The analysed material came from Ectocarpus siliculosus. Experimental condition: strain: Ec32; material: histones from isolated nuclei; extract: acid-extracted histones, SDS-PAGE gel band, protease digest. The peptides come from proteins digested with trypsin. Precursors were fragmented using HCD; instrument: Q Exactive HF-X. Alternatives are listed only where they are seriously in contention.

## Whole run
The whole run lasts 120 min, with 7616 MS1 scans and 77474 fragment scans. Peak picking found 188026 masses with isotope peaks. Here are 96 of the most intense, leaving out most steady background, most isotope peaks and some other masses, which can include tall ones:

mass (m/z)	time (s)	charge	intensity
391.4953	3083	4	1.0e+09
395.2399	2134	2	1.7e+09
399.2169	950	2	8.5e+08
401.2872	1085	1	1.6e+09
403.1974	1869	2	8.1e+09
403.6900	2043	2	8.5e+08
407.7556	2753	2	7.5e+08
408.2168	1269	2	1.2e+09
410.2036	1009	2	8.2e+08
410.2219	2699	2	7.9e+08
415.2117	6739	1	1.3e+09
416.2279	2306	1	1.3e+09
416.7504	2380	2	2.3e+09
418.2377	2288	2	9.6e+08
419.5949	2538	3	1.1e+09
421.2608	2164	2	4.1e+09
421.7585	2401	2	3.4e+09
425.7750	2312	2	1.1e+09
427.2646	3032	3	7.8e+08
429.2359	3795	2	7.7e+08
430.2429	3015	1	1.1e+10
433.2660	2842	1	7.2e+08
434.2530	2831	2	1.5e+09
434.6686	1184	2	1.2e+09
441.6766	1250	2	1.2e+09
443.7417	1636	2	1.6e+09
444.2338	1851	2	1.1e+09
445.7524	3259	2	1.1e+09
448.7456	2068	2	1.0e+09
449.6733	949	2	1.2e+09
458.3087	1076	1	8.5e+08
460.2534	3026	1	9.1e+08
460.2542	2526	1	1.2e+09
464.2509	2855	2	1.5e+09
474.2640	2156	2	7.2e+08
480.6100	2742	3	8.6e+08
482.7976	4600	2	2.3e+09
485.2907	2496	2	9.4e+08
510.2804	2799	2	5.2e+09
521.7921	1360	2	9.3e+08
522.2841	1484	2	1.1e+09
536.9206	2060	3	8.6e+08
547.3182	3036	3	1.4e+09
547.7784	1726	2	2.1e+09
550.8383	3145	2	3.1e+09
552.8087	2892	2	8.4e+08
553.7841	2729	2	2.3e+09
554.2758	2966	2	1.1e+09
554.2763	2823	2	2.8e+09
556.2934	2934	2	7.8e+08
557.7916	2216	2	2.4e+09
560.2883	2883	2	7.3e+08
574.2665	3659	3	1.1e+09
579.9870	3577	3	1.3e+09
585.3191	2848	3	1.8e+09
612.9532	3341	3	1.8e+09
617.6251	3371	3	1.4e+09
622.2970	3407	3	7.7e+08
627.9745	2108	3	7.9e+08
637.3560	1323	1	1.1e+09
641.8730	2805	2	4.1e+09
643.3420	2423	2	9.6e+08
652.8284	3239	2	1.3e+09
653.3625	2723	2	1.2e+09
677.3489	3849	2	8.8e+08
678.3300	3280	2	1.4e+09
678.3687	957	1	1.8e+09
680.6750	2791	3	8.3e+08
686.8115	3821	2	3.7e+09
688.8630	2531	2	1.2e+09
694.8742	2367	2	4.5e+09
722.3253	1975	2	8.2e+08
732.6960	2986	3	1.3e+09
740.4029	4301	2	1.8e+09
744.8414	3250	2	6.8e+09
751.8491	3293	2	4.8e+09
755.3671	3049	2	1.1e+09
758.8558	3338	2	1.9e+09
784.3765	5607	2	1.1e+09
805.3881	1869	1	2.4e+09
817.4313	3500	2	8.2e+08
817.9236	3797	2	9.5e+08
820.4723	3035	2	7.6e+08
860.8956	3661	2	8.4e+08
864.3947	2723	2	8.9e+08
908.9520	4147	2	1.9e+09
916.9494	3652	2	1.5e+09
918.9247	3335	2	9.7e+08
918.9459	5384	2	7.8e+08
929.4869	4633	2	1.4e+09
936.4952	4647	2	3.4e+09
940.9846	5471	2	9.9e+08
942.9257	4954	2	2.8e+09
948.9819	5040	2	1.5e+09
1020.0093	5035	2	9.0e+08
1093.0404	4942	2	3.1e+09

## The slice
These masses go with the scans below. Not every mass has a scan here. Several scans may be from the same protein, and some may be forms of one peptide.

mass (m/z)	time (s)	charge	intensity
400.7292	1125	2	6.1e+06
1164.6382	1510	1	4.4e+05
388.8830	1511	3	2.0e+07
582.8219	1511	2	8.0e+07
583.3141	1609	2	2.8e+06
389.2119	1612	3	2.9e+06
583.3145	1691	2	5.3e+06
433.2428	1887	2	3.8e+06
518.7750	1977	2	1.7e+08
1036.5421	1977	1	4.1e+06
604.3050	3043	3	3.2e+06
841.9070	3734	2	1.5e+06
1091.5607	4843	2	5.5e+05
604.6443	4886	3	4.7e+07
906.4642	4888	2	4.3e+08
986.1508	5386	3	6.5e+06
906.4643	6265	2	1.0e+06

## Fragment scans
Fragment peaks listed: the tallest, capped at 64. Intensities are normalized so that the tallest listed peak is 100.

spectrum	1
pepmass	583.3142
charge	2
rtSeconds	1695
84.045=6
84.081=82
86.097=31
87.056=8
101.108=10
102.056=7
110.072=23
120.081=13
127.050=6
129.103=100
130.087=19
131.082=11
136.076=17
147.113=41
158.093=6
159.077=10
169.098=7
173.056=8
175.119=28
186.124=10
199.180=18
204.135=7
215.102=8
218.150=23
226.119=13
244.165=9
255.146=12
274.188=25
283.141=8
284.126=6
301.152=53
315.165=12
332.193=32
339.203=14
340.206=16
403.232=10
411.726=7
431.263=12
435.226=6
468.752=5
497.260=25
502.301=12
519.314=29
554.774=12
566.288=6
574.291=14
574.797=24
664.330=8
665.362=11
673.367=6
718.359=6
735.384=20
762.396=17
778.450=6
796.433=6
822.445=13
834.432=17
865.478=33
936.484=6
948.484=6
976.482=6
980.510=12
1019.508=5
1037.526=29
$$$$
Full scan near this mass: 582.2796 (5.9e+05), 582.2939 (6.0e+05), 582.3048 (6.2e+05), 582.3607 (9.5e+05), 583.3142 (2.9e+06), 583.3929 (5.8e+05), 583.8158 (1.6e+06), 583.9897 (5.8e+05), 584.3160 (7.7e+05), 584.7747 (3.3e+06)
Fragment annotation:
147.113,y1 +K
218.150,y2 +A
332.193,y3 +N
431.263,y4 +V
502.301,y5 +A
665.362,y6 +Y
778.450,y7 +L
865.478,y8 +S
980.510,y9 +N[+0.9840]
1037.526,y10 +G
186.124,b2 +KG
301.152,b3 +N[+0.9840]
664.330,b6 +SLY
834.432,b8 +AV
948.484,b9 +N
1019.508,b10 +A
129.103,y1-H2O
130.087,y1-NH3
315.165,y3-NH3
169.098,b2-NH3
283.141,b3-H2O
284.126,b3-NH3
101.108,a1
574.797,prec-NH3^2
173.056,internal GN[+0.9840]
435.226,internal SLYA
84.081,imm(K-NH3)
86.097,imm(L/I)
87.056,imm(N)
136.076,imm(Y)
Top candidate: KGN[+0.9840]SLYAVNAK
Chance of being right: 0.99
Lower-ranked matches: -

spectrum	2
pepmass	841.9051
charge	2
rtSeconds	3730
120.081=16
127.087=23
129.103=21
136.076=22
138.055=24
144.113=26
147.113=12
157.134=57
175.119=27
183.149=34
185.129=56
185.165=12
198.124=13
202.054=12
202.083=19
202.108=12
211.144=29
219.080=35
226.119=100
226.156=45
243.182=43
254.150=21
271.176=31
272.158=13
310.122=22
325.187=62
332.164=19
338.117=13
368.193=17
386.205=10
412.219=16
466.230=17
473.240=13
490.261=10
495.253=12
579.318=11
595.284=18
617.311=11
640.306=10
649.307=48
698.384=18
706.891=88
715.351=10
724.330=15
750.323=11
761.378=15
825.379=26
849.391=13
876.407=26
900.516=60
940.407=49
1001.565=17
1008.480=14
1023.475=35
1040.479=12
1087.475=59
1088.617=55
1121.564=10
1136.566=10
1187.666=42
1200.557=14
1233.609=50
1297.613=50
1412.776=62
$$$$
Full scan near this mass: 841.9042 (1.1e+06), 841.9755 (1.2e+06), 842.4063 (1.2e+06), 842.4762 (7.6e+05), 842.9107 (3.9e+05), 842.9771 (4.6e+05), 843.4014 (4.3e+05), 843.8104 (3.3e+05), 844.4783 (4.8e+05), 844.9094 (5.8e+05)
Fragment annotation:
175.119,y1 +R
595.284,y5
724.330,y6 +Q[+0.9840]
825.379,y7 +T
940.407,y8 +D
1087.475,y9 +F
1200.557,y10 +L
1297.613,y11 +P
649.307,y11^2
185.129,b2 +AL
272.158,b3 +S
386.205,b4 +N
761.378,y7-CH4SO
876.407,y8-CH4SO
1023.475,y9-CH4SO
1136.566,y10-CH4SO
1233.609,y11-CH4SO
617.311,y11-CH4SO^2
640.306,y11-H2O^2
254.150,b3-H2O
368.193,b4-H2O
466.230,b5-NH3
579.318,b6-NH3
157.134,a2
325.187,internal NPL
412.219,internal LSNP
473.240,internal PLFD
120.081,imm(F)
Top candidate: ALSNPLFDTQ[+0.9840]TTAM[+15.9949]R
Chance of being right: 0.99
Lower-ranked matches: -

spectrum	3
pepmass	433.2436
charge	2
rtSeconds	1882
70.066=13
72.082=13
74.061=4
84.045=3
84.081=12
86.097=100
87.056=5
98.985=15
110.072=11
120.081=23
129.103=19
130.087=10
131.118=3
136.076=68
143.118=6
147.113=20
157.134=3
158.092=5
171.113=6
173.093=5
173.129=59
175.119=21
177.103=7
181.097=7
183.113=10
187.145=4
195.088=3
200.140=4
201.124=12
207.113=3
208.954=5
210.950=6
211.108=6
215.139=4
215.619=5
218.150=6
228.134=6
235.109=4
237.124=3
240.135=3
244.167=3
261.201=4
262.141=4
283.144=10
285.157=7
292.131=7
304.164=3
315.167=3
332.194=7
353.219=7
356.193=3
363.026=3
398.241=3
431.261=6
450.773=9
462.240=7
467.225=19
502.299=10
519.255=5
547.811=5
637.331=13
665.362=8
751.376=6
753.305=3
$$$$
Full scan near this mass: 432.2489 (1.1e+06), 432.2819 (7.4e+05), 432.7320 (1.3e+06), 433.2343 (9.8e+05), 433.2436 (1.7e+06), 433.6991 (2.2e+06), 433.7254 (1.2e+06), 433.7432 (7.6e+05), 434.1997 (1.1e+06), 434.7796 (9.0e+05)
Relative to scan 1, this peptide measures about 300.14 Da lighter. The peaks in common include that scan's y1, y2, y3, y4, y5 and y6.
Fragment annotation:
147.113,y1 +K
218.150,y2 +A
332.194,y3 +N
431.261,y4 +V
502.299,y5 +A
665.362,y6 +Y
201.124,b2 +SL
129.103,y1-H2O
130.087,y1-NH3
200.140,y2-H2O
315.167,y3-NH3
183.113,b2-H2O
173.129,a2
143.118,internal AV-CO
171.113,internal AV
207.113,internal YA-CO
235.109,internal YA
285.157,internal AVN
356.193,internal AVNA
72.082,imm(V)
84.081,imm(K-NH3)
86.097,imm(L/I)
87.056,imm(N)
136.076,imm(Y)
Top candidate: SLYAVNAK
Chance of being right: 0.99
Lower-ranked matches: -

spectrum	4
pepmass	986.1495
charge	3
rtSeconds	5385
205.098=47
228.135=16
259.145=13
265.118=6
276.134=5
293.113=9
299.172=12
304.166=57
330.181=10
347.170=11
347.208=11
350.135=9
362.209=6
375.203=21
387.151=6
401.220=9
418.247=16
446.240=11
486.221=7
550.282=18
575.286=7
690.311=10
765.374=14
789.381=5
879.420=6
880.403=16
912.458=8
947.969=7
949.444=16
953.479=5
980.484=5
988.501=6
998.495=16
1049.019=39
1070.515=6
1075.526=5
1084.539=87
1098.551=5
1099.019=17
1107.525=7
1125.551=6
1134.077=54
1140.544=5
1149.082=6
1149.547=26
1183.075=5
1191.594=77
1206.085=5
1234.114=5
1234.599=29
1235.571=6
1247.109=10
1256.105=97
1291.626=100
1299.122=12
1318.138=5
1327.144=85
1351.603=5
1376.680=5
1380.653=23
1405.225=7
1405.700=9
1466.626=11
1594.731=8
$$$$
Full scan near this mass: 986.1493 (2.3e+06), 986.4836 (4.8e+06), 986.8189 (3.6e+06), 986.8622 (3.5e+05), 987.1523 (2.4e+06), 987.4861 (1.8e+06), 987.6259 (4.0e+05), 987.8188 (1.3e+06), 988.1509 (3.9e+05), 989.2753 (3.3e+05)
Fragment annotation:
949.444,y8
912.458,y15^2
947.969,y16^2 +A
998.495,y17^2 +T
1049.019,y18^2 +T
1084.539,y19^2 +A
1134.077,y20^2 +V
1191.594,y21^2 +D
1256.105,y22^2 +E
1291.626,y23^2 +A
1327.144,y24^2 +A
1376.680,y25^2 +V
205.098,b2 +FG
304.166,b3 +V
375.203,b4 +A
446.240,b5 +A
575.286,b6 +E
690.311,b7 +D
789.381,b8 +V
1075.526,y19-H2O^2
1125.551,y20-NH3^2
1183.075,y21-NH3^2
1247.109,y22-H2O^2
1318.138,y24-H2O^2
347.208,a4
418.247,a5
980.484,prec-NH3^3
228.135,internal GVA
265.118,internal YE-CO
293.113,internal YE
299.172,internal GVAA
387.151,internal AAED
Top candidate: FGVAAEDVATTAYEIVRVDRDSGELVC[+71.0371]
Chance of being right: 0.30
Lower-ranked matches: -

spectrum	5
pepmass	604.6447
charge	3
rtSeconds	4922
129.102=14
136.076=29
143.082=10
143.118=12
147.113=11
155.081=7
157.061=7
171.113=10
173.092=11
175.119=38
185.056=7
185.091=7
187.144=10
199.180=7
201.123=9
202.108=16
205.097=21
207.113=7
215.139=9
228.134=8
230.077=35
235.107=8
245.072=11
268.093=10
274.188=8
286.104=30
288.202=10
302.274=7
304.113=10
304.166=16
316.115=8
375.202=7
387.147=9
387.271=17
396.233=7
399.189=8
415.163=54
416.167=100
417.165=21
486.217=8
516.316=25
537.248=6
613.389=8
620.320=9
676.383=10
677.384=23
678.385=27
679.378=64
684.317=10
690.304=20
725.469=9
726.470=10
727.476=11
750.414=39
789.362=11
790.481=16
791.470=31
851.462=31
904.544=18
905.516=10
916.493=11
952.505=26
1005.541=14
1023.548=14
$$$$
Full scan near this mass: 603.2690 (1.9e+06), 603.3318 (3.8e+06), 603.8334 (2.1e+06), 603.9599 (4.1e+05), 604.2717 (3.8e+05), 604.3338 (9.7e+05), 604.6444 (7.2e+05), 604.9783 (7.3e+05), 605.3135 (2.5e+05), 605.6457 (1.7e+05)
Fragment annotation:
175.119,y1 +R
274.188,y2 +V
387.271,y3 +I
516.316,y4 +E
679.378,y5 +Y
750.414,y6 +A
851.462,y7 +T
952.505,y8 +T
1023.548,y9 +A
205.097,b2 +FG
304.166,b3 +V
375.202,b4 +A
690.304,b7 +AED
1005.541,y9-H2O
228.134,internal GVA
316.115,internal AED
136.076,imm(Y)
Top candidate: FGVAAEDVATTAYEIVR
Chance of being right: 0.99
Lower-ranked matches: -

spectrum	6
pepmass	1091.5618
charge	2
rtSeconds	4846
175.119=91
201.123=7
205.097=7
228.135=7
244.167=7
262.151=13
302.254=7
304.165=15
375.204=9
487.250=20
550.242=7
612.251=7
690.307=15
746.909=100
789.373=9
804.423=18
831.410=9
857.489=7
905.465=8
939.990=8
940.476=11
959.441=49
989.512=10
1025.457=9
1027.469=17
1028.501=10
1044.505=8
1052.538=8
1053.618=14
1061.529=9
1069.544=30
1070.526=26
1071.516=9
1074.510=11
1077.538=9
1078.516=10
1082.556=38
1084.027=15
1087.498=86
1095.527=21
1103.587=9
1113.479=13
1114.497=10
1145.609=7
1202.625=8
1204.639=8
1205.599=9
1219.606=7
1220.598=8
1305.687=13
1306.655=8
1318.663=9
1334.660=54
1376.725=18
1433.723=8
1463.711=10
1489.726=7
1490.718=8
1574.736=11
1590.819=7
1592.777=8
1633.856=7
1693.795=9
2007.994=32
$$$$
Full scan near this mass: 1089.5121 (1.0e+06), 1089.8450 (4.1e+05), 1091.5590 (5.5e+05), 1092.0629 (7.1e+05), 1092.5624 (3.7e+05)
Relative to scan 5, the neutral mass is about 370.20 Da heavier. The peaks in common include that scan's b2, b3, b4, b7 and y1.
Fragment annotation:
175.119,y1 +R
746.909,y13^2
804.423,y14^2 +D
939.990,y17^2 +AAE
989.512,y18^2 +V
205.097,b2 +FG
304.165,b3 +V
375.204,b4 +A
690.307,b7 +AED
789.373,b8 +V
2007.994,b19
1103.587,y9-NH3
1204.639,y10-NH3
1305.687,y11-NH3
1376.725,y12-NH3
1590.819,y14-NH3
1044.505,b11-H2O
1082.556,prec-H2O^2
228.135,internal GVA
Top candidate: FGVAAEDVATTAYEIVRVDR
Chance of being right: 0.90
Lower-ranked matches: -

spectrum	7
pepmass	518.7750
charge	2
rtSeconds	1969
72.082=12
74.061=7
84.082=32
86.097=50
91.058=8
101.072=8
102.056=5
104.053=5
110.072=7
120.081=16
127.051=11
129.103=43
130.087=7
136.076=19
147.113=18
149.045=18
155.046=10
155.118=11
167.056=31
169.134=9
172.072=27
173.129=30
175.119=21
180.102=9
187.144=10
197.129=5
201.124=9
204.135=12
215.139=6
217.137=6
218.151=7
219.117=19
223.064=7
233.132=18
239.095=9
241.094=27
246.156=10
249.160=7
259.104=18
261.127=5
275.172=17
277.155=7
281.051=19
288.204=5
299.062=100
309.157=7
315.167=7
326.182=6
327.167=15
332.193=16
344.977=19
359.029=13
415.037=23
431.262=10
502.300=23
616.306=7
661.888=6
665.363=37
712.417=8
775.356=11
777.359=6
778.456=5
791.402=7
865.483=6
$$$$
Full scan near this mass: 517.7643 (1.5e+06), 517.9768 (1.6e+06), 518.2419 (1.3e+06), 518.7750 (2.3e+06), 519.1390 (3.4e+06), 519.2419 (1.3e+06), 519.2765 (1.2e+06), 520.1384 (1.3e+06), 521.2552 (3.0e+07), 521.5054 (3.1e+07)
Compared with scan 3, this peptide measures about 171.06 Da heavier. The peaks in common include scan 3's y1, y2, y3, y4, y5 and y6.
Fragment annotation:
147.113,y1 +K
218.151,y2 +A
332.193,y3 +N
431.262,y4 +V
502.300,y5 +A
665.363,y6 +Y
865.483,y8 +SL
172.072,b2 +GN
259.104,b3 +S
129.103,y1-H2O
130.087,y1-NH3
201.124,y2-NH3
315.167,y3-NH3
155.046,b2-NH3
241.094,b3-H2O
72.082,imm(V)
84.082,imm(K-NH3)
86.097,imm(L/I)
136.076,imm(Y)
Top candidate: GNSLYAVNAK
Chance of being right: 0.99
Lower-ranked matches: -

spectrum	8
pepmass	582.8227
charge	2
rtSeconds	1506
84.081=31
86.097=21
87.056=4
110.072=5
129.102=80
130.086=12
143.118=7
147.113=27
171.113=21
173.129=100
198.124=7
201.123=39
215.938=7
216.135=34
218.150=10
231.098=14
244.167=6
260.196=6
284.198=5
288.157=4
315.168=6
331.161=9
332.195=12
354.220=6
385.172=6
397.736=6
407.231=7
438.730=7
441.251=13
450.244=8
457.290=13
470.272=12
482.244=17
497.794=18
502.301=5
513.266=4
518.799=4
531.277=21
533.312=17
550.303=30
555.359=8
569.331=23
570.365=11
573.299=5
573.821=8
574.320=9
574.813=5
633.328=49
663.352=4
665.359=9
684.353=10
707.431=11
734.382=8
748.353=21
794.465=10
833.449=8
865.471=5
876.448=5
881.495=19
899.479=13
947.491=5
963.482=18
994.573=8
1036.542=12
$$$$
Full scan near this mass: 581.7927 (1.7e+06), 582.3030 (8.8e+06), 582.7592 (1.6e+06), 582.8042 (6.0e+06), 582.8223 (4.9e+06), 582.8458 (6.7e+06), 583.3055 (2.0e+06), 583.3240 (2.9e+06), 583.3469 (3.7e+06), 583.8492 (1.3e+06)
Relative to scan 1, this peptide measures about 0.98 Da lighter. Recurring here: that scan's y1, y2, y3, y5, y6 and y8. Shifted by that mass: scan 1's b6 to 663.352, b8 to 833.449, b9 to 947.491, y10 to 1036.542.
Fragment annotation:
147.113,y1 +K
218.150,y2 +A
332.195,y3 +N
502.301,y5 +AV
665.359,y6 +Y
865.471,y8 +SL
1036.542,y10 +GN
663.352,b6
734.382,b7 +A
833.449,b8 +V
947.491,b9 +N
129.102,y1-H2O
130.086,y1-NH3
201.123,y2-NH3
315.168,y3-NH3
573.821,prec-H2O^2
574.320,prec-NH3^2
84.081,imm(K-NH3)
86.097,imm(L/I)
87.056,imm(N)
Top candidate: KGNSLYAVNAK
Chance of being right: 0.99
Lower-ranked matches: -
Likely interfering peptide: SLSKDPEM[+15.9949]LK (2+), giving y2 260.196, b3 288.157, y3 407.231, b5 531.277, y5 633.328, y6 748.353, y7 876.448, y8 963.482

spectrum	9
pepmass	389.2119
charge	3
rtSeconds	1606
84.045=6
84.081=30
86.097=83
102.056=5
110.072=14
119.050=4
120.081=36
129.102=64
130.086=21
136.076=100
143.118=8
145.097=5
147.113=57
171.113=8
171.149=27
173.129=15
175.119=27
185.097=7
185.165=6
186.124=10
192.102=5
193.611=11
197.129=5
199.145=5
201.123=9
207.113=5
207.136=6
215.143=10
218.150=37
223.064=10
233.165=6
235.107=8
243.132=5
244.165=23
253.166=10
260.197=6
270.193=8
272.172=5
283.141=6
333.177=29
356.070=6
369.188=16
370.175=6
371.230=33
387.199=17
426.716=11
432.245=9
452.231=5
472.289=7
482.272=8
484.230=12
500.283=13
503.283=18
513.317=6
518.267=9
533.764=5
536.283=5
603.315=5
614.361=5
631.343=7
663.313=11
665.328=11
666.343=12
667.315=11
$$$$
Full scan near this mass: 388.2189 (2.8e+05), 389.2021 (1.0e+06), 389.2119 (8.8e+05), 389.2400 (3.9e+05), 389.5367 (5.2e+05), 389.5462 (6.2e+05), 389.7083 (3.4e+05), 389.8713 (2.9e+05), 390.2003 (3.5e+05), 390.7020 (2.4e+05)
Same neutral mass as scan 1, at another charge. A modification may sit on another residue here, which would move the fragments between the two sites. The peaks in common include that scan's b2, y1 and y2.
Fragment annotation:
147.113,y1 +K
218.150,y2 +A
333.177,y3 +N[+0.9840]
432.245,y4 +V
503.283,y5 +A
666.343,y6 +Y
186.124,b2 +KG
387.199,b4 +NS
500.283,b5 +L
129.102,y1-H2O
130.086,y1-NH3
201.123,y2-NH3
283.141,b3-NH3
369.188,b4-H2O
370.175,b4-NH3
185.097,b4-H2O^2
482.272,b5-H2O
272.172,a3
472.289,a5
143.118,internal AV-CO
171.113,internal AV
207.113,internal YA-CO
235.107,internal YA
84.081,imm(K-NH3)
86.097,imm(L/I)
136.076,imm(Y)
Top candidate: KGNSLYAVN[+0.9840]AK
Chance of being right: 0.99
Lower-ranked matches: -

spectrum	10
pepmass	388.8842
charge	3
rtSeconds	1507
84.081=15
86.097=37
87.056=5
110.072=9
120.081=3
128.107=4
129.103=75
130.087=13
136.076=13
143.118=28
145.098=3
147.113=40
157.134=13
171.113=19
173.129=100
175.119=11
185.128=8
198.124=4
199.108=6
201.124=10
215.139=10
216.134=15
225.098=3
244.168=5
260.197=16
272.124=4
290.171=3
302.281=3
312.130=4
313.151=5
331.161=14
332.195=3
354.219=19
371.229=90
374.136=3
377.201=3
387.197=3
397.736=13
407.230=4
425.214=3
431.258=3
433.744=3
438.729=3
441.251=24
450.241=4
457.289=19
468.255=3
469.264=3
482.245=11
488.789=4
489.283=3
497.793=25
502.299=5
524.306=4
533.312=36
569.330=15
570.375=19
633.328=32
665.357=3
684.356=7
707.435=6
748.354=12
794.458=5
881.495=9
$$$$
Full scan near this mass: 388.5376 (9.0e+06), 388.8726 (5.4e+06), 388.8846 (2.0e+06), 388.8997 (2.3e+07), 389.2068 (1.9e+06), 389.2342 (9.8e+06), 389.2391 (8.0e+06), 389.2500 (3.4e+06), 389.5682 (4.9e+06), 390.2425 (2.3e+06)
Same neutral mass as scan 8, at another charge and at about the same time. Shared peaks include scan 8's y1, y3, y5 and y6.
Fragment annotation:
147.113,y1 +K
332.195,y3 +NA
431.258,y4 +V
216.134,y4^2
502.299,y5 +A
665.357,y6 +Y
387.197,b4
129.103,y1-H2O
130.087,y1-NH3
201.124,y2-NH3
84.081,imm(K-NH3)
86.097,imm(L/I)
87.056,imm(N)
136.076,imm(Y)
Top candidate: KGNSLYAVNAK
Chance of being right: 0.99
Lower-ranked matches: -
Likely interfering peptide: VALSSHLGRPK (3+), giving b2 171.113, y2 244.168, b4 371.229, y4 457.289, y5 570.375, y6 707.435, y7 794.458, y8 881.495

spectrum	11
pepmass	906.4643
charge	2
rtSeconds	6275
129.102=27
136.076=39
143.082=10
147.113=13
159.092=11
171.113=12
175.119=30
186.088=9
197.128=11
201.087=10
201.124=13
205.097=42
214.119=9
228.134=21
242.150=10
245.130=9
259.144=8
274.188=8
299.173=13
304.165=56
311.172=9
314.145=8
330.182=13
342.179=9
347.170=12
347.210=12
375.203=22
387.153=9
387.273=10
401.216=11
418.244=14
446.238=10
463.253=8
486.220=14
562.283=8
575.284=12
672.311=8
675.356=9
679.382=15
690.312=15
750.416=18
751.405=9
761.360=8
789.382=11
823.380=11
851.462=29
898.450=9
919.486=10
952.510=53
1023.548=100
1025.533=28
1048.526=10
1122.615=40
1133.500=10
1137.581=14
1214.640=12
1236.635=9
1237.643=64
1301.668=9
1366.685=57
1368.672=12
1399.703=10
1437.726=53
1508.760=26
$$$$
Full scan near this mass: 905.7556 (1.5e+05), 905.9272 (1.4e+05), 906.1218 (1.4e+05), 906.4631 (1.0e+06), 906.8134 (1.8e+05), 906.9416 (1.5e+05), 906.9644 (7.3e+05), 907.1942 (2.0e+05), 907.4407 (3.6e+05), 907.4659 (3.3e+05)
The same neutral mass as scan 5, at another charge, but 23 min later. Recurring here: that scan's y1, y2, y3, y5, y6, y7, y8 and y9.
Fragment annotation:
175.119,y1 +R
274.188,y2 +V
387.273,y3 +I
679.382,y5 +YE
750.416,y6 +A
851.462,y7 +T
952.510,y8 +T
1023.548,y9 +A
1122.615,y10 +V
1237.643,y11 +D
1366.685,y12 +E
1437.726,y13 +A
1508.760,y14 +A
205.097,b2 +FG
304.165,b3 +V
375.203,b4 +A
446.238,b5 +A
575.284,b6 +E
690.312,b7 +D
789.382,b8 +V
347.210,a4
418.244,a5
143.082,internal AA
171.113,internal VA
201.087,internal AE
228.134,internal GVA
242.150,internal VAA
299.173,internal GVAA
387.153,internal AAED
136.076,imm(Y)
Top candidate: FGVAAEDVATTAYEIVR
Chance of being right: 0.99
Lower-ranked matches: -

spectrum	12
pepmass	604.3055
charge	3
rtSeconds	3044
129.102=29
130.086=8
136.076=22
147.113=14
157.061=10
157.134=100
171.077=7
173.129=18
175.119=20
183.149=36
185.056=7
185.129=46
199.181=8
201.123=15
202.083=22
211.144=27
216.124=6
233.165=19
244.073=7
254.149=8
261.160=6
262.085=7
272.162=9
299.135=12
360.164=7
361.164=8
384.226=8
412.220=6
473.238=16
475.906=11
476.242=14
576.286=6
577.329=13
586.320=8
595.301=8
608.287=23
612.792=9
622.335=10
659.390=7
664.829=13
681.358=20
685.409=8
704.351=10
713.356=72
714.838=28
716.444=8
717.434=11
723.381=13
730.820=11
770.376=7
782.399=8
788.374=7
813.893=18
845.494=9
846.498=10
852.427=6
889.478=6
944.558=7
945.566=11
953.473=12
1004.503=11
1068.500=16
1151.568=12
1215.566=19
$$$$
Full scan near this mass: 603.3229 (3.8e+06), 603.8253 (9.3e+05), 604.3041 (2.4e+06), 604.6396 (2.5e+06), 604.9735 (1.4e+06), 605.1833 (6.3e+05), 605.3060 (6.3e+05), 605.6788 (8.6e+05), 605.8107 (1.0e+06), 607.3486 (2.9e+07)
Compared with scan 2, the neutral mass is about 128.10 Da heavier. Shared peaks include scan 2's b2 and b3. Moved by the same mass: scan 2's y5 to 723.381 (y6 here), y6 to 852.427 (y7 here), y7 to 953.473 (y8 here), y8 to 1068.500 (y9 here), y9 to 1215.566 (y10 here).
Fragment annotation:
147.113,y1 +K
622.335,y5
723.381,y6 +T
852.427,y7 +Q[+0.9840]
953.473,y8 +T
1068.500,y9 +D
1215.566,y10 +F
608.287,y10^2
664.829,y11^2 +L
713.356,y12^2 +P
770.376,y13^2 +N
813.893,y14^2 +S
185.129,b2 +AL
272.162,b3 +S
129.102,y1-H2O
130.086,y1-NH3
889.478,y8-CH4SO
1004.503,y9-CH4SO
1151.568,y10-CH4SO
576.286,y10-CH4SO^2
681.358,y12-CH4SO^2
704.351,y12-H2O^2
254.149,b3-H2O
157.134,a2
173.129,internal LS-CO
183.149,internal PL-CO
201.123,internal LS
202.083,internal SN
211.144,internal PL
233.165,internal LF-CO
261.160,internal LF
299.135,internal SNP
412.220,internal LSNP
473.238,internal PLFD
Top candidate: ALSNPLFDTQ[+0.9840]TTAM[+15.9949]RK
Chance of being right: 0.99
Lower-ranked matches: -

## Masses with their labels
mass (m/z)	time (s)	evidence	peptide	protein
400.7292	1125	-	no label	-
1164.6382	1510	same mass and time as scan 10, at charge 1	KGNSLYAVNAK	Superoxide dismutase (D8LPY1)
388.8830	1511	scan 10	KGNSLYAVNAK	Superoxide dismutase (D8LPY1)
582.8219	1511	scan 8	KGNSLYAVNAK	Superoxide dismutase (D8LPY1)
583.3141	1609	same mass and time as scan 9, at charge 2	KGNSLYAVN[+0.9840]AK	Superoxide dismutase (D8LPY1)
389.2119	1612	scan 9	KGNSLYAVN[+0.9840]AK	Superoxide dismutase (D8LPY1)
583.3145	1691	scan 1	KGN[+0.9840]SLYAVNAK	Superoxide dismutase (D8LPY1)
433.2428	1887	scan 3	SLYAVNAK	Superoxide dismutase (D8LPY1)
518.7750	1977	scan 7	GNSLYAVNAK	Superoxide dismutase (D8LPY1)
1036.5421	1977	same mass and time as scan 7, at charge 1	GNSLYAVNAK	Superoxide dismutase (D8LPY1)
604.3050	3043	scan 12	ALSNPLFDTQ[+0.9840]TTAM[+15.9949]RK	Superoxide dismutase (D8LPY1)
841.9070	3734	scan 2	ALSNPLFDTQ[+0.9840]TTAM[+15.9949]R	Superoxide dismutase (D8LPY1)
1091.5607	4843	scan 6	FGVAAEDVATTAYEIVRVDR	Superoxide dismutase (D8LPY1)
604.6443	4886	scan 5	FGVAAEDVATTAYEIVR	Superoxide dismutase (D8LPY1)
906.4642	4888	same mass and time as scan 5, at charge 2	FGVAAEDVATTAYEIVR	Superoxide dismutase (D8LPY1)
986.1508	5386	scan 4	FGVAAEDVATTAYEIVRVDRDSGELVC[+71.0371] (only a guess)	Superoxide dismutase (D8LPY1), if the peptide is right
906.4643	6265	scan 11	FGVAAEDVATTAYEIVR	Superoxide dismutase (D8LPY1)

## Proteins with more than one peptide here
- Scans 1, 2, 3, 5, 6, 7, 8, 9, 10, 11 and 12: 7 peptides of Superoxide dismutase (Esi_0056_0049, D8LPY1). These scans cover residues 261-306 of its 313 residues. Scan 4 may belong here too.